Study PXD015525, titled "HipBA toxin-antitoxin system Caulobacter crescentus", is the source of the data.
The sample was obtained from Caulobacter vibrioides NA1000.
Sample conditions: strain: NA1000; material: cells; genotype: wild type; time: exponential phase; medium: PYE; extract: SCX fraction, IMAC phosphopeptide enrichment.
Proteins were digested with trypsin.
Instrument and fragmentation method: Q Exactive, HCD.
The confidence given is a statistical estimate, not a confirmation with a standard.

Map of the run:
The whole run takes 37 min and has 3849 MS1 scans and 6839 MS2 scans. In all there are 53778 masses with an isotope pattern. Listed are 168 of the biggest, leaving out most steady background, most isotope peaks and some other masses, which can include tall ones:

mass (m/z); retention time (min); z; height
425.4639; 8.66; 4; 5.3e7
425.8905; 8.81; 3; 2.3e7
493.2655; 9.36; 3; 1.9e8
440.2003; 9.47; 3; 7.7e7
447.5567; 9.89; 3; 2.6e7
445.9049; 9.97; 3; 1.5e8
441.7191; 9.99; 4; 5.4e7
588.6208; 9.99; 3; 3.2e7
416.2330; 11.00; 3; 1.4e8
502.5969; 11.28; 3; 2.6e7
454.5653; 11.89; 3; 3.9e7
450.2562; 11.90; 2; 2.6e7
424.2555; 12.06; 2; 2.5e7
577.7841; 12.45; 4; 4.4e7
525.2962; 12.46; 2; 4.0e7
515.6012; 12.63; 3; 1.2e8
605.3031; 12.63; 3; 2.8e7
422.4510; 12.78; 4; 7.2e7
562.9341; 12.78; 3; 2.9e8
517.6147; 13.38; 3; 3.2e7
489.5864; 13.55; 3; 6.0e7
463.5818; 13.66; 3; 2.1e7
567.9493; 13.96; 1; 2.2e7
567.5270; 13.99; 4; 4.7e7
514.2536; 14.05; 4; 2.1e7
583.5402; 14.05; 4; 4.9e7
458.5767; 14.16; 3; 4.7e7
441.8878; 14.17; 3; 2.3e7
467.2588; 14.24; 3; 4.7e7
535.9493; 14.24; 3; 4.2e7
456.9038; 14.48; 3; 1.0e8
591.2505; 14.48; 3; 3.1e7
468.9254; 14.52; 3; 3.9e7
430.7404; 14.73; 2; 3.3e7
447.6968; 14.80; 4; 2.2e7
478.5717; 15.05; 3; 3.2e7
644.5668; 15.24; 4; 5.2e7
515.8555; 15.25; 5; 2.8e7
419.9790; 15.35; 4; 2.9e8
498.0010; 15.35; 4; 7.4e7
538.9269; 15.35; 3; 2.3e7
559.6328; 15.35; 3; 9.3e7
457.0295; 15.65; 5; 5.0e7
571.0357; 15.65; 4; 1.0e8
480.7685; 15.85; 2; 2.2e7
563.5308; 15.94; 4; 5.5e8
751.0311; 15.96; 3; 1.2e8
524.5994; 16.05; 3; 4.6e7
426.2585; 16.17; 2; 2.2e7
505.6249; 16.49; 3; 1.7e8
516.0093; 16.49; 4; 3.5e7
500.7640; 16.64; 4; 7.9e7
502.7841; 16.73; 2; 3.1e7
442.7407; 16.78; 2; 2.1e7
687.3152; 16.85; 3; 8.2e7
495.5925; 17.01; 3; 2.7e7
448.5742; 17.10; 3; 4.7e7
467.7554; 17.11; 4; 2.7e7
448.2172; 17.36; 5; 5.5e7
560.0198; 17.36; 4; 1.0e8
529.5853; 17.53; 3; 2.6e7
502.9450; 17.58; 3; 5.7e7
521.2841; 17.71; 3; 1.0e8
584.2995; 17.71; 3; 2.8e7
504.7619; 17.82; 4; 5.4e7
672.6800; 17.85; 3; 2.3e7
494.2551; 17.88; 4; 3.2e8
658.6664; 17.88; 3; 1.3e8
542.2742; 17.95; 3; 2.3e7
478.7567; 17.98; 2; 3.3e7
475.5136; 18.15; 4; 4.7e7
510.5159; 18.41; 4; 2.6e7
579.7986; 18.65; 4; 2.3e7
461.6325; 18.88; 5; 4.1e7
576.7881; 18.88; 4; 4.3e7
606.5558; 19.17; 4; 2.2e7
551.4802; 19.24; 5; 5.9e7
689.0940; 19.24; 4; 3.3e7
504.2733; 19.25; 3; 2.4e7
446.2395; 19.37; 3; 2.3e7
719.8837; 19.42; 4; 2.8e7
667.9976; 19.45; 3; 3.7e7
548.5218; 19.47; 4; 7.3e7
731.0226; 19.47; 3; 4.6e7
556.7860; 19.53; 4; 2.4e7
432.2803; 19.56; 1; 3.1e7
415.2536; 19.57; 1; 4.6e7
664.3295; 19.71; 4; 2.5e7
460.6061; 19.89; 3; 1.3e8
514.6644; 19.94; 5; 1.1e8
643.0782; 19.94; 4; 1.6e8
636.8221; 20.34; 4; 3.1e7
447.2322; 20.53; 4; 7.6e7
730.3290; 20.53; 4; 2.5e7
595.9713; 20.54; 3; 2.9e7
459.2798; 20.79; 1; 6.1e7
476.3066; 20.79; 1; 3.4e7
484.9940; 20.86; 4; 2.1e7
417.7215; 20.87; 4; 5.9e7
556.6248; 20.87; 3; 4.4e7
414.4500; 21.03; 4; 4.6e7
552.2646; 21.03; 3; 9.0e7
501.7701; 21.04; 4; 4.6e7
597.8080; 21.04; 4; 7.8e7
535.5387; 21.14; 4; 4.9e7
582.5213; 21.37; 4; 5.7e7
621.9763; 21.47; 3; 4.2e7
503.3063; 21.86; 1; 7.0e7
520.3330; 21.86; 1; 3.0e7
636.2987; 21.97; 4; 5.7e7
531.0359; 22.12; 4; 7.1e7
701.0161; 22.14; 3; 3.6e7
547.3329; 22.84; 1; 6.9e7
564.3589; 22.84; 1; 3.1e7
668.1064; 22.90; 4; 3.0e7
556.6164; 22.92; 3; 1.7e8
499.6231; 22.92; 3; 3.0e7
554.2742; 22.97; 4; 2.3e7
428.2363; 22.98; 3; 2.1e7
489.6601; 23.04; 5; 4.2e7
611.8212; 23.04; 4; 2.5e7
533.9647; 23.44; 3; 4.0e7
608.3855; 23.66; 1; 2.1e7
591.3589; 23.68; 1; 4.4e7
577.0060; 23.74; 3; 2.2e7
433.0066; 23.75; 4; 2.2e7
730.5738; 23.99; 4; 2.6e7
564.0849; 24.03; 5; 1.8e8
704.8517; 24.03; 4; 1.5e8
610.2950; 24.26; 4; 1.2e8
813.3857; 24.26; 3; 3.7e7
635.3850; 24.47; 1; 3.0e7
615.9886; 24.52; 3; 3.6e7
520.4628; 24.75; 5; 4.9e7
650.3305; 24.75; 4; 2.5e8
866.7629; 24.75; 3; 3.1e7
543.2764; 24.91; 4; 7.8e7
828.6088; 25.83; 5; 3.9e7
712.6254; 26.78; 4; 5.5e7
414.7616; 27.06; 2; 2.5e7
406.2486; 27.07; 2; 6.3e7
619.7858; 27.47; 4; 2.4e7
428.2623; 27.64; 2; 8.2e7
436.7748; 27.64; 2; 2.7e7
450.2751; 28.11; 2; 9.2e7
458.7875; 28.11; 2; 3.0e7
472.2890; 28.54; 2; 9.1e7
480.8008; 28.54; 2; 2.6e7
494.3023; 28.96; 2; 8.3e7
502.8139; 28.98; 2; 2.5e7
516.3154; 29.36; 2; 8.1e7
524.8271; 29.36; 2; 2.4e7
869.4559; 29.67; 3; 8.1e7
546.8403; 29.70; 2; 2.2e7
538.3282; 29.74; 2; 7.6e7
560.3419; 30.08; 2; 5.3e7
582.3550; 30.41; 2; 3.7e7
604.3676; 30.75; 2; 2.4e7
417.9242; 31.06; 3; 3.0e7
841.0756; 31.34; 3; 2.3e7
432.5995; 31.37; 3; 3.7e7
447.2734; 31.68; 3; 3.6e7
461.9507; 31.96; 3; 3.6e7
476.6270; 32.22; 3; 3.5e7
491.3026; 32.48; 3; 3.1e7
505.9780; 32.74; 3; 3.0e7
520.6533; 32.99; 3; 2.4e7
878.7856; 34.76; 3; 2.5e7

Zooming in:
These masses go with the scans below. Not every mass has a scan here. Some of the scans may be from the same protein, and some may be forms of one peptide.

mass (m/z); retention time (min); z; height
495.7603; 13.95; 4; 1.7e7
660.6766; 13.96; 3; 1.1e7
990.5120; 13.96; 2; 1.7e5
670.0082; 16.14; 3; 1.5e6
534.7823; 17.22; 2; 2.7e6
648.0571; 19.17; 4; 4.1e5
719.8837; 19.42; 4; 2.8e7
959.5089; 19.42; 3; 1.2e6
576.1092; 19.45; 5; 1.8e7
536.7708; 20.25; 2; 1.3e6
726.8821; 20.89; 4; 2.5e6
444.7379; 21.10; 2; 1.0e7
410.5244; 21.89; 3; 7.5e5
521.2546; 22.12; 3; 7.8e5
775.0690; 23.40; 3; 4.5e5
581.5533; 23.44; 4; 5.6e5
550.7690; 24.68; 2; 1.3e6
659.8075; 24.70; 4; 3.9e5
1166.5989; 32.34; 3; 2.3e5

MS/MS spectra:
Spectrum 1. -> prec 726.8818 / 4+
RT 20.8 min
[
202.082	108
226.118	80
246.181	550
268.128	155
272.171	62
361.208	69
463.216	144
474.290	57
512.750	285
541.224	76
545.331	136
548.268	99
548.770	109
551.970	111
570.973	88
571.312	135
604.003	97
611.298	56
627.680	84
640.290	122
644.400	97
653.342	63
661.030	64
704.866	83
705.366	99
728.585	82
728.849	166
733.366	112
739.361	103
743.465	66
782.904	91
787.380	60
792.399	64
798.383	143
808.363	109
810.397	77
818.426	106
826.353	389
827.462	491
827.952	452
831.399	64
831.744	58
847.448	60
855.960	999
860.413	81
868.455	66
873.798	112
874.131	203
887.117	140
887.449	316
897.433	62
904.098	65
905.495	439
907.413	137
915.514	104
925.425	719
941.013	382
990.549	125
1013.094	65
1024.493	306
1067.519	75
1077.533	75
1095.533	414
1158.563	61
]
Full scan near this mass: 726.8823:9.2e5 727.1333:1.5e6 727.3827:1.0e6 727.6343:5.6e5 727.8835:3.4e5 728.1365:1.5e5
Peak annotations: 226.118 = internal-PQ, 246.181 = y2+, 268.128 = b2-H2O+, 361.208 = y3+, 463.216 = b8++, 474.290 = y4+, 512.750 = b9++, 541.224 = internal-PQEGE, 545.331 = y5+, 548.268 = b10++, 548.770 = b10++ iso1, 551.970 = y16+++, 570.973 = y17+++, 571.312 = y11-NH3++, 604.003 = y18+++, 627.680 = y19+++, 640.290 = b5+, 644.400 = y6+, 743.465 = y7+, 826.353 = b7+, 847.448 = y17-NH3++, 855.960 = y17++, 873.798 = y26+++, 874.131 = y26+++ iso1, 887.117 = b26+++, 887.449 = b26+++ iso1, 897.433 = a8+, 905.495 = y18++, 907.413 = b8-H2O+, 915.514 = y9+, 925.425 = b8+, 941.013 = y19++, 990.549 = y20++, 1024.493 = b9+, 1077.533 = b10-H2O+, 1095.533 = b10+
Match: [Formyl]-EKPQEGEVVAVGPGARNDKGDVVALDVK (0.60)
Source protein: Co-chaperonin GroES (groES, B8H164), if the peptide is right

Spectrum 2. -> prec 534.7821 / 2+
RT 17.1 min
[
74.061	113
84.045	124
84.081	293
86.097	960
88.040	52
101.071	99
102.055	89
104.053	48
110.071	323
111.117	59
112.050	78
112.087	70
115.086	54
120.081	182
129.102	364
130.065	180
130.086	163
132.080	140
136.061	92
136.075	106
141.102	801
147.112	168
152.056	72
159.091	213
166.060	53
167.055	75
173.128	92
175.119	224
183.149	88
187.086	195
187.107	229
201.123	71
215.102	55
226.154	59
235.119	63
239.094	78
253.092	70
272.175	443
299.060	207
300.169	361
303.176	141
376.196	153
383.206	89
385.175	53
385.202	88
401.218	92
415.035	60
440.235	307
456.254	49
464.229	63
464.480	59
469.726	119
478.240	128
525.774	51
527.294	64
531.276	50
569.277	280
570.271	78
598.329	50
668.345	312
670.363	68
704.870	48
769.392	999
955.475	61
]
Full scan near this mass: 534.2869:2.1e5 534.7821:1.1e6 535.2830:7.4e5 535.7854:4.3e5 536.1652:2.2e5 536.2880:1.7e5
Peak annotations: 74.061 = imm. T, 84.045 = imm. E-H2O, 86.097 = imm. L/I, 102.055 = imm. E, 110.071 = imm. H, 112.087 = imm. R-NH3, 159.091 = imm. W, 173.128 = internal-TV-CO, 175.119 = y1+, 201.123 = internal-TV, 272.175 = a2+, 300.169 = b2+, 303.176 = y3+, 376.196 = y7-H2O++, 383.206 = b3-H2O+, 385.202 = y7++, 401.218 = b3+, 440.235 = y4+, 469.726 = y8-NH3++, 478.240 = y8++, 525.774 = parent-H2O++, 569.277 = y5+, 668.345 = y6+, 769.392 = y7+, 955.475 = y8+
Match: LWTVEHGAR (0.99)
Source protein: Glucose / sorbosone dehydrogenase (CCNA_01575, A0A0H3C7S1)

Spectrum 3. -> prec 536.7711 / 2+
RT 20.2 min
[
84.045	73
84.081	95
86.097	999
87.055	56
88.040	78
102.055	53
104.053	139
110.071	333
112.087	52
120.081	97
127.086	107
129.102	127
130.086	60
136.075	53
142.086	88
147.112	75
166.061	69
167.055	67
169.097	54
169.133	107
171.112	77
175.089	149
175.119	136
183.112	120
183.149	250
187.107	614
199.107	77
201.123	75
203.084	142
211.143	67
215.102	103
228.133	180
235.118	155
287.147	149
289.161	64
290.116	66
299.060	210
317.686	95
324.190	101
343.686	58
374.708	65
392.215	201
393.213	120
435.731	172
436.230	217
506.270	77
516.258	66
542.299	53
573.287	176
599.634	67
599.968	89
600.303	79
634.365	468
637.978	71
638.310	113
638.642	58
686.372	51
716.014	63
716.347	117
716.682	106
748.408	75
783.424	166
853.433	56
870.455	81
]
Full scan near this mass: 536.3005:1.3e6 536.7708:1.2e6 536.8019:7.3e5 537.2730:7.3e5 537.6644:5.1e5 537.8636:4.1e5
Peak annotations: 86.097 = imm. L/I, 104.053 = imm. M, 110.071 = imm. H, 112.087 = imm. R-NH3, 120.081 = imm. F, 175.089 = a2+, 175.119 = y1+, 183.149 = internal-PL-CO, 203.084 = b2+, 211.143 = internal-PL, 287.147 = y5++, 289.161 = y3+, 290.116 = b3+, 343.686 = y6++, 392.215 = y7++, 435.731 = y8++, 436.230 = y4+, 573.287 = y5+, 686.372 = y6+, 783.424 = y7+, 853.433 = y8-NH3+, 870.455 = y8+
Match: MASPLHFGGR (0.99)
Source protein: Glucose / sorbosone dehydrogenase (CCNA_01575, A0A0H3C7S1)

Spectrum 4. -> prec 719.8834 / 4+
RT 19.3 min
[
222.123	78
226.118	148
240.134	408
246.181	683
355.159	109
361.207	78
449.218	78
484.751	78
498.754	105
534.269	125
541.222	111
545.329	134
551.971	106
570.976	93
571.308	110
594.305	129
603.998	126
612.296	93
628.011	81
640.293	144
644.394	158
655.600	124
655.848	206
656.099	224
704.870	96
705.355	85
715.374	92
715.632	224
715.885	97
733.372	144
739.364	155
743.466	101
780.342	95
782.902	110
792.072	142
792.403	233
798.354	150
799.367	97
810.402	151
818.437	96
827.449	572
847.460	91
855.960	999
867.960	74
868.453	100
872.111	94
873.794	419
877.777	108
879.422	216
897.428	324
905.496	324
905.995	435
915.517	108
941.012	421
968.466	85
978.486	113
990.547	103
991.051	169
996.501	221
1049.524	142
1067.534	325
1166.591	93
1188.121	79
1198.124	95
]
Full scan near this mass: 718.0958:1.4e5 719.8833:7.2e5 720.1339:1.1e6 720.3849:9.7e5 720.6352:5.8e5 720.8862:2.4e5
Peak annotations: 226.118 = internal-PQ, 240.134 = b2-H2O+, 246.181 = y2+, 355.159 = internal-PQE, 361.207 = y3+, 449.218 = b8++, 498.754 = b9++, 534.269 = b10++, 541.222 = internal-PQEGE, 545.329 = y5+, 551.971 = y16+++, 570.976 = y17+++, 571.308 = y11-NH3++, 603.998 = y18+++, 612.296 = b5+, 640.293 = internal-PQEGEV, 644.394 = y6+, 655.600 = y26++++, 655.848 = y26++++ iso1, 656.099 = y26++++ iso2, 715.374 = parent-H2O++++, 715.632 = parent-NH3++++, 715.885 = parent-NH3++++ iso1, 743.466 = y7+, 780.342 = b7-H2O+, 798.354 = b7+, 818.437 = y16-H2O++, 827.449 = y16++, 855.960 = y17++, 873.794 = y26+++, 877.777 = b26+++, 879.422 = b8-H2O+, 897.428 = b8+, 905.496 = y18++, 905.995 = y18++ iso1, 915.517 = y9+, 941.012 = y19++, 978.486 = b9-H2O+, 990.547 = y20++, 991.051 = y20++ iso1, 996.501 = b9+, 1049.524 = b10-H2O+, 1067.534 = b10+, 1166.591 = b11+
Match: EKPQEGEVVAVGPGARNDKGDVVALDVK (0.99)
Source protein: Co-chaperonin GroES (groES, B8H164)

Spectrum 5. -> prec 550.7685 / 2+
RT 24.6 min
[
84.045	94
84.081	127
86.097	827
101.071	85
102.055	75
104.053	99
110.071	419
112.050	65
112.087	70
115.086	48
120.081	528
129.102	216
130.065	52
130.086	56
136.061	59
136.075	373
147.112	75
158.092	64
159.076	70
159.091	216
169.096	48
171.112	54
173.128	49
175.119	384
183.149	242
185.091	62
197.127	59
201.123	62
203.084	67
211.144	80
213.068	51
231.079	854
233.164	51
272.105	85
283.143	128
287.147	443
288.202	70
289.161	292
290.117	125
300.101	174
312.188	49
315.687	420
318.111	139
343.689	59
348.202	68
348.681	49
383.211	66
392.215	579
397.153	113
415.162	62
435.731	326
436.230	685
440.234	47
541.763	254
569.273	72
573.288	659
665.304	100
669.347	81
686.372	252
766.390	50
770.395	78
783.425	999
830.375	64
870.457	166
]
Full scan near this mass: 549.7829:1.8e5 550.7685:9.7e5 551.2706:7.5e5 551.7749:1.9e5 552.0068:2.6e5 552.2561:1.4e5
Relative to scan 3, the neutral mass is about 27.99 Da heavier. Shared peaks include scan 3's y5+, y5++, y6+, y6++, y7+, y7++, y8+ and y8++. Moved by the same mass: scan 3's b2+ to 231.079, b3+ to 318.111.
Peak annotations: 86.097 = imm. L/I, 104.053 = imm. M, 110.071 = imm. H, 112.087 = imm. R-NH3, 120.081 = imm. F, 158.092 = y1-NH3+, 159.076 = internal-AS, 175.119 = y1+, 183.149 = internal-PL-CO, 185.091 = internal-SP, 203.084 = a2+, 211.144 = internal-PL, 213.068 = b2-H2O+, 231.079 = b2+, 287.147 = y5++, 289.161 = y3+, 290.117 = a3+, 300.101 = b3-H2O+, 318.111 = b3+, 343.689 = y6++, 348.202 = internal-PLH, 392.215 = y7++, 397.153 = b4-H2O+, 415.162 = b4+, 435.731 = y8++, 436.230 = y4+, 541.763 = parent-H2O++, 573.288 = y5+, 665.304 = b6+, 669.347 = y6-NH3+, 686.372 = y6+, 766.390 = y7-NH3+, 783.425 = y7+, 870.457 = y8+
Match: [Formyl]-MASPLHFGGR (0.85)
Source protein: Glucose / sorbosone dehydrogenase (CCNA_01575, A0A0H3C7S1)

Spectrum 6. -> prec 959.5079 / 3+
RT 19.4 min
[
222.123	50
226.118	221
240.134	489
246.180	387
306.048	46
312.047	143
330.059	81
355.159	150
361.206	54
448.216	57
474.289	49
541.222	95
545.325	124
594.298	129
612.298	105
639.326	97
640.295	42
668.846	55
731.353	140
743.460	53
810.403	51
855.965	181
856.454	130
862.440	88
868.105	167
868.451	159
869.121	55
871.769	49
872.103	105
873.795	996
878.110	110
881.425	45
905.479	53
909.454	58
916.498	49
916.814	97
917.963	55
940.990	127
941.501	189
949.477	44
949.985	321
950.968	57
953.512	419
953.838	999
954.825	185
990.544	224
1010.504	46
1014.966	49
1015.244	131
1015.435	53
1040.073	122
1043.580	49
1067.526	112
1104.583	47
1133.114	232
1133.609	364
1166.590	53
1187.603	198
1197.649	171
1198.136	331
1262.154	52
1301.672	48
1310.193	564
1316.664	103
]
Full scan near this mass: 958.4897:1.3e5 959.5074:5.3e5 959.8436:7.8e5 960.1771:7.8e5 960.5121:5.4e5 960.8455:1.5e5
The same neutral mass as scan 4, at another charge and at about the same time. Shared peaks include scan 4's y2+, y3+, y5+, y7+, y17++, y18++, y20++ and y26+++.
Peak annotations: 226.118 = internal-PQ, 240.134 = b2-H2O+, 246.180 = y2+, 355.159 = internal-PQE, 361.206 = y3+, 474.289 = y4+, 541.222 = internal-PQEGE, 545.325 = y5+, 594.298 = b5-H2O+, 612.298 = b5+, 743.460 = y7+, 855.965 = y17++, 873.795 = y26+++, 905.479 = y18++, 940.990 = y19++, 953.512 = parent-H2O+++, 953.838 = parent-NH3+++, 990.544 = y20++, 1040.073 = y21++, 1067.526 = b10+, 1104.583 = y22++, 1133.114 = y23++, 1133.609 = y23++ iso1, 1166.590 = b11+, 1197.649 = y24++, 1301.672 = y26-NH3++, 1310.193 = y26++
Match: EKPQEGEVVAVGPGARNDKGDVVALDVK (0.90)
Source protein: Co-chaperonin GroES (groES, B8H164)

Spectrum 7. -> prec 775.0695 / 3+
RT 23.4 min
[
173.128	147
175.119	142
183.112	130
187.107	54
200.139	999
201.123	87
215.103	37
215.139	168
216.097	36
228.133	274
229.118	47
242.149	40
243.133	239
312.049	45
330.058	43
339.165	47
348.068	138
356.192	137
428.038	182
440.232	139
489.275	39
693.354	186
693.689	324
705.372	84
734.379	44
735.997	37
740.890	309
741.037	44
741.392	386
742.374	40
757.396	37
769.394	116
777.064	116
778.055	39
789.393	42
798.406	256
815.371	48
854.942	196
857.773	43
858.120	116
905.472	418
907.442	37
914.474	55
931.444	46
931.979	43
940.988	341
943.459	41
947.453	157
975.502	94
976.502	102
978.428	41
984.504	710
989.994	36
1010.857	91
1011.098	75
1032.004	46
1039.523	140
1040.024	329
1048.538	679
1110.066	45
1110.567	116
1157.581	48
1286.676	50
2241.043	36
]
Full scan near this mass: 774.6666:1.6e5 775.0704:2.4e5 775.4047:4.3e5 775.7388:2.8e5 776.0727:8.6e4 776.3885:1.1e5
Relative to scan 2, the neutral mass is about 1254.64 Da heavier. Shared peaks include that scan's y1+, y4+ and y7+.
Peak annotations: 173.128 = internal-TV-CO, 175.119 = y1+, 183.112 = internal-TV-H2O, 200.139 = a2+, 201.123 = internal-TV, 215.139 = internal-TL, 216.097 = internal-QS, 228.133 = b2+, 229.118 = internal-LD, 242.149 = internal-IQ, 339.165 = b3-NH3+, 356.192 = b3+, 440.232 = y4+, 705.372 = y12++, 740.890 = y13++, 741.392 = y13++ iso1, 769.394 = y7+, 789.393 = y14-H2O++, 798.406 = y14++, 854.942 = y15++, 905.472 = y16++, 931.979 = y17-H2O++, 940.988 = y17++, 975.502 = y18-H2O++, 984.504 = y18++, 1039.523 = b19++, 1040.024 = y19-NH3++, 1048.538 = y19++
Match: NIQSATLDAQGRLWTVEHGAR (0.99)
Source protein: Glucose / sorbosone dehydrogenase (CCNA_01575, A0A0H3C7S1)

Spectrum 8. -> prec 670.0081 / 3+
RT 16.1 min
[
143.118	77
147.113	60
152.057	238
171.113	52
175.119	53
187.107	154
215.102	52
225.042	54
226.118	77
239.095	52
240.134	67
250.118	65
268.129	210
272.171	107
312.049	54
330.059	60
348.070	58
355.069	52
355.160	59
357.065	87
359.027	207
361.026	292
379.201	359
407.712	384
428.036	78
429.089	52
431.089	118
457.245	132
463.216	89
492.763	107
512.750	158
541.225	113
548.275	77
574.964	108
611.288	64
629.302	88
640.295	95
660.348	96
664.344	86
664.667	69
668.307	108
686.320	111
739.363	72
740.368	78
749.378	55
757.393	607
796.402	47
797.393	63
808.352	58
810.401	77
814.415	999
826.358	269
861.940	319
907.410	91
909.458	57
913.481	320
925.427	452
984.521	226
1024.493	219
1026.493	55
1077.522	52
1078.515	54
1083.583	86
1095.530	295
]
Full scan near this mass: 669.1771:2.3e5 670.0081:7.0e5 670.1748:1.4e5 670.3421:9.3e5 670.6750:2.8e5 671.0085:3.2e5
Peak annotations: 143.118 = internal-VA-CO, 147.113 = y1+, 171.113 = internal-VA, 226.118 = internal-PQ, 268.129 = b2-H2O+, 355.160 = internal-PQE, 379.201 = y7++, 407.712 = y8++, 457.245 = y9++, 463.216 = b8++, 492.763 = y10++, 512.750 = b9++, 541.225 = internal-PQEGE, 574.964 = y17+++, 611.288 = internal-PGARND, 640.295 = b5+, 660.348 = y6+, 740.368 = y7-NH3+, 749.378 = y15++, 757.393 = y7+, 796.402 = y8-H2O+, 797.393 = y8-NH3+, 808.352 = b7-H2O+, 814.415 = y8+, 826.358 = b7+, 861.940 = y17++, 907.410 = b8-H2O+, 913.481 = y9+, 925.427 = b8+, 984.521 = y10+, 1024.493 = b9+, 1077.522 = b10-H2O+, 1083.583 = y11+, 1095.530 = b10+
Match: [Formyl]-EKPQEGEVVAVGPGARNDK (0.75)
Source protein: Co-chaperonin GroES (groES, B8H164), if the peptide is right

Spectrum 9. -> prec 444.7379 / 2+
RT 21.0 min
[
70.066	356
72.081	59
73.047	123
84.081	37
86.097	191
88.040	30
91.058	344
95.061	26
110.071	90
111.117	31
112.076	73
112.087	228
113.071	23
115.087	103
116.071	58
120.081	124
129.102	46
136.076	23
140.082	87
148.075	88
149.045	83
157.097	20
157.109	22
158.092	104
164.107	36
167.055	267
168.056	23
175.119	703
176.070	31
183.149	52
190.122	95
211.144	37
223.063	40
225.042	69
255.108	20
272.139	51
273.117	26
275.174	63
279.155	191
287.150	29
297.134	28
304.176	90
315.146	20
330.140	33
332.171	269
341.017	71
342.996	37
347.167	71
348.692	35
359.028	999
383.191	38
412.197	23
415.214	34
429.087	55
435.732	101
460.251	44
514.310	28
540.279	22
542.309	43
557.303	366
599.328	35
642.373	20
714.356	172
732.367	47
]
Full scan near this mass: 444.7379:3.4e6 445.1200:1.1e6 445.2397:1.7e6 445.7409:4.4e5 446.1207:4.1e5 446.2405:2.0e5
Peak annotations: 70.066 = imm. P, 86.097 = imm. L/I, 88.040 = imm. D, 112.087 = imm. R-NH3, 120.081 = imm. F, 148.075 = a1+, 157.109 = y1-H2O+, 158.092 = y1-NH3+, 175.119 = y1+, 176.070 = b1+, 183.149 = internal-PL-CO, 211.144 = internal-PL, 273.117 = y2-NH3+, 279.155 = y5++, 304.176 = a2+, 315.146 = b2-NH3+, 330.140 = y3-NH3+, 332.171 = b2+, 347.167 = y3+, 348.692 = y6-NH3++, 383.191 = internal-PLGD, 412.197 = b3-NH3+, 435.732 = parent-H2O++, 460.251 = y4+, 514.310 = a4+, 540.279 = y5-NH3+, 542.309 = b4+, 557.303 = y5+, 599.328 = b5+, 714.356 = b6+
Match: [Formyl]-FRPLGDR (0.85)
Source protein: Co-chaperonin GroES (groES, B8H164)

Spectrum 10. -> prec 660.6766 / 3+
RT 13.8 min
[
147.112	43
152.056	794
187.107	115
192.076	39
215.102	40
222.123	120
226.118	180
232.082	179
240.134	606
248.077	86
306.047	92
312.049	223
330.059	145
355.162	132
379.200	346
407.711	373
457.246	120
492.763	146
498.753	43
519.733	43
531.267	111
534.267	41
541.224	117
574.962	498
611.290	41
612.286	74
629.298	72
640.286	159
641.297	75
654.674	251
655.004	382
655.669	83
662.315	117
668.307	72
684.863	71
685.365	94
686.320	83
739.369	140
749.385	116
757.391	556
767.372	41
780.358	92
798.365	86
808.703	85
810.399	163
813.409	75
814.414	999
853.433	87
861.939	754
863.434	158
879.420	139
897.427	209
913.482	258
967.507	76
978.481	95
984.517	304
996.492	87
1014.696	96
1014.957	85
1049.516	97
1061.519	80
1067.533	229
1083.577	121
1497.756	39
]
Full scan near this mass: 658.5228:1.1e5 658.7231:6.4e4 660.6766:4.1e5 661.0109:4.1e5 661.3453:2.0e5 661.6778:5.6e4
Against scan 6, the neutral mass is about 896.49 Da lighter. The peaks in common include scan 6's b10+. Shifted by that mass, divided by the ion's charge: that scan's y17++ to 407.711 (y8++ here), y23++ to 684.863 (y14++ here), y24++ to 749.385 (y15++ here), y26++ to 861.939 (y17++ here), y26+++ to 574.962 (y17+++ here).
Peak annotations: 147.112 = y1+, 226.118 = internal-PQ, 240.134 = b2-H2O+, 355.162 = internal-PQE, 379.200 = y7++, 407.711 = y8++, 457.246 = y9++, 492.763 = y10++, 498.753 = b9++, 534.267 = b10++, 541.224 = internal-PQEGE, 574.962 = y17+++, 611.290 = internal-PGARND, 654.674 = parent-H2O+++, 655.004 = parent-NH3+++, 684.863 = y14++, 685.365 = y14++ iso1, 749.385 = y15++, 757.391 = y7+, 798.365 = b7+, 813.409 = y16++, 814.414 = y8+, 853.433 = y17-NH3++, 861.939 = y17++, 879.420 = b8-H2O+, 897.427 = b8+, 913.482 = y9+, 978.481 = b9-H2O+, 984.517 = y10+, 996.492 = b9+, 1049.516 = b10-H2O+, 1067.533 = b10+, 1497.756 = y15+
Match: EKPQEGEVVAVGPGARNDK (0.99)
Source protein: Co-chaperonin GroES (groES, B8H164)

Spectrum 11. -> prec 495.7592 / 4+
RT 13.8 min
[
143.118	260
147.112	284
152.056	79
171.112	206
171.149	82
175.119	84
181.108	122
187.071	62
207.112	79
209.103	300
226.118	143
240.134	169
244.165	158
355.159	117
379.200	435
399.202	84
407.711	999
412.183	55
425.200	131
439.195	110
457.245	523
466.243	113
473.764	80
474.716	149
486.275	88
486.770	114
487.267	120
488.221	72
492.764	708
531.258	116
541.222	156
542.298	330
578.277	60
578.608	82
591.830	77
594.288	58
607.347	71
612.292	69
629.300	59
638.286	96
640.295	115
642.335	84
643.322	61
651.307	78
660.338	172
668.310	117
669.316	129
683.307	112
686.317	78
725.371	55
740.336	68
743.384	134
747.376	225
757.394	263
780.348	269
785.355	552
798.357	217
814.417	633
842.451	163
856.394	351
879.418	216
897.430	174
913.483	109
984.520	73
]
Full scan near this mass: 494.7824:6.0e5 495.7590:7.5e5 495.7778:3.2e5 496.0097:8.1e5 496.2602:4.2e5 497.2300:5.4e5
Same neutral mass as scan 10, in a different charge state and at about the same time. Recurring here: that scan's y7+, y7++, y8+, y8++, y9+, y9++, y10+ and y10++.
Peak annotations: 143.118 = internal-VA-CO, 147.112 = y1+, 171.112 = internal-VA, 187.071 = internal-EG, 226.118 = internal-PQ, 240.134 = b2-H2O+, 355.159 = internal-PQE, 379.200 = y7++, 399.202 = y8-NH3++, 407.711 = y8++, 412.183 = internal-PQEG, 457.245 = y9++, 492.764 = y10++, 541.222 = internal-PQEGE, 542.298 = y11++, 591.830 = y12++, 594.288 = b5-H2O+, 612.292 = b5+, 640.295 = internal-PQEGEV, 642.335 = y6-H2O+, 651.307 = b6-H2O+, 660.338 = y6+, 669.316 = b6+, 757.394 = y7+, 780.348 = b7-H2O+, 798.357 = b7+, 814.417 = y8+, 879.418 = b8-H2O+, 897.430 = b8+, 913.483 = y9+, 984.520 = y10+
Match: EKPQEGEVVAVGPGARNDK (0.99)
Source protein: Co-chaperonin GroES (groES, B8H164)

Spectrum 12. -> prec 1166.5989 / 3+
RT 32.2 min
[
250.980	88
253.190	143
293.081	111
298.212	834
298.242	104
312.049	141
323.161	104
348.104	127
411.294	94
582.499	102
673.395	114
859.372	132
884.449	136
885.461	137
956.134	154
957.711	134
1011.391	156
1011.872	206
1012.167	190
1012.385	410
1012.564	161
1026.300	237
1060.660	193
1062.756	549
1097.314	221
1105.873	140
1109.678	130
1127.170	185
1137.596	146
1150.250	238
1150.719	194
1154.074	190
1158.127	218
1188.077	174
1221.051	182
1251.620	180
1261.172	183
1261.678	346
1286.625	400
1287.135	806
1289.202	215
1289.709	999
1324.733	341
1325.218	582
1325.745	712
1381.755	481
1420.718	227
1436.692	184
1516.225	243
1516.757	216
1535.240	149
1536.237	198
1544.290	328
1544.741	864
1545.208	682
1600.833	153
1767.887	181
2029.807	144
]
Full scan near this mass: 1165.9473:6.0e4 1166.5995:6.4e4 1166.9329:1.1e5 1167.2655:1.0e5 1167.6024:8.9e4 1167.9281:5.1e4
Peak annotations: 298.212 = b3+, 411.294 = b4+, 673.395 = y6+, 884.449 = y16++, 1286.625 = y23++, 1287.135 = y23++ iso1, 1420.718 = y13+, 1436.692 = y26++, 1535.240 = y29-H2O++, 1767.887 = y16+
Match: LAIIGGTNSVANDFQQTPLHMMSGPMILTNAVR (0.60)
Source protein: CHASE2 membrane receptor (CCNA_00635, A0A0H3C5X1), if the peptide is right

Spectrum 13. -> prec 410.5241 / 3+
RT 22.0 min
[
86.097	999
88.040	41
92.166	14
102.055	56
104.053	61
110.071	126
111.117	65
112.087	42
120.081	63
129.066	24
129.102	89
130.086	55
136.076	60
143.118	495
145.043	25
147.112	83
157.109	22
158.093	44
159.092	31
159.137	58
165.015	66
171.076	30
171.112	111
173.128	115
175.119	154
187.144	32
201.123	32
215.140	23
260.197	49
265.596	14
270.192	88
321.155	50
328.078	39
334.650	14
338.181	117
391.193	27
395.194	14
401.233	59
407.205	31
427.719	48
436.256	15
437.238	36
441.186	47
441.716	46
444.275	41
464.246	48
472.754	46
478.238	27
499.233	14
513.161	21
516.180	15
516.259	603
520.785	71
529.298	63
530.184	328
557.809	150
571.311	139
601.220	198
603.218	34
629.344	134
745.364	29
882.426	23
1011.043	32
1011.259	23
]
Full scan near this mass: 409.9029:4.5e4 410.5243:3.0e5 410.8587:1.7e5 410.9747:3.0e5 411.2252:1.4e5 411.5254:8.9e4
Peak annotations: no ion series assigned
Match: none found

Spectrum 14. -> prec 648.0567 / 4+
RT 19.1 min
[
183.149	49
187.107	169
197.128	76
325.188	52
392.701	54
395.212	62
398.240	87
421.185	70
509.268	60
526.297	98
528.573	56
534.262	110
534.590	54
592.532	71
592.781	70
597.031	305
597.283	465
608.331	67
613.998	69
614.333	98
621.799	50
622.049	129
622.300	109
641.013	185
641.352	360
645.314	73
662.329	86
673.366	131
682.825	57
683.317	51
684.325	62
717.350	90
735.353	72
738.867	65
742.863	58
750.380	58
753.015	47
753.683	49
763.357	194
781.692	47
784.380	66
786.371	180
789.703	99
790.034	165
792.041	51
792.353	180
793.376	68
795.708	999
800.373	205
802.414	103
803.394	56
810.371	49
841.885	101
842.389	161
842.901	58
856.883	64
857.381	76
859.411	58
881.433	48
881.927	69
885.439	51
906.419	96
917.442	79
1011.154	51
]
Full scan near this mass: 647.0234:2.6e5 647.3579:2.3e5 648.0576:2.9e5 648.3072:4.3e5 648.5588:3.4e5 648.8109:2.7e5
Peak annotations: no ion series assigned
Match: no reliable match

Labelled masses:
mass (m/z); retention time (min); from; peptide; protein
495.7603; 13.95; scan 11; EKPQEGEVVAVGPGARNDK; groES
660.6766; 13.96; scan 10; EKPQEGEVVAVGPGARNDK; groES
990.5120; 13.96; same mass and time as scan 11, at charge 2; EKPQEGEVVAVGPGARNDK; groES
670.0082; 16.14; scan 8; [Formyl]-EKPQEGEVVAVGPGARNDK (uncertain); groES, if the peptide is right
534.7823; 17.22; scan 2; LWTVEHGAR; Glucose / sorbosone dehydrogenase (A0A0H3C7S1)
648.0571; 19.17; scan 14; unassigned; -
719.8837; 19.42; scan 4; EKPQEGEVVAVGPGARNDKGDVVALDVK; groES
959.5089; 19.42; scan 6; EKPQEGEVVAVGPGARNDKGDVVALDVK; groES
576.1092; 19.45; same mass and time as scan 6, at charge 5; EKPQEGEVVAVGPGARNDKGDVVALDVK; groES
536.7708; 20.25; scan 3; MASPLHFGGR; Glucose / sorbosone dehydrogenase (A0A0H3C7S1)
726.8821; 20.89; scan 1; [Formyl]-EKPQEGEVVAVGPGARNDKGDVVALDVK (uncertain); groES, if the peptide is right
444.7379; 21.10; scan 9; [Formyl]-FRPLGDR; groES
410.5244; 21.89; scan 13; unassigned; -
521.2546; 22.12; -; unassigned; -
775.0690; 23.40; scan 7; NIQSATLDAQGRLWTVEHGAR; Glucose / sorbosone dehydrogenase (A0A0H3C7S1)
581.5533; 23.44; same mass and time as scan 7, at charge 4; NIQSATLDAQGRLWTVEHGAR; Glucose / sorbosone dehydrogenase (A0A0H3C7S1)
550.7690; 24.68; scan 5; [Formyl]-MASPLHFGGR; Glucose / sorbosone dehydrogenase (A0A0H3C7S1)
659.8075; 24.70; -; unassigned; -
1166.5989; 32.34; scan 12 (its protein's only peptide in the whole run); LAIIGGTNSVANDFQQTPLHMMSGPMILTNAVR (uncertain); CHASE2 membrane receptor (A0A0H3C5X1), if the peptide is right (rests on one peptide)

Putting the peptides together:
- Scans 2, 3, 5 and 7: 3 peptides of Glucose / sorbosone dehydrogenase (CCNA_01575, A0A0H3C7S1). These scans cover residues 178-187 and 254-274 of its 408 residues.
- Scans 4, 6, 9, 10 and 11: 3 peptides of Co-chaperonin GroES (groES, B8H164). These scans cover residues 3-9 and 33-60 of its 96 residues. Scans 1 and 8 may belong here too.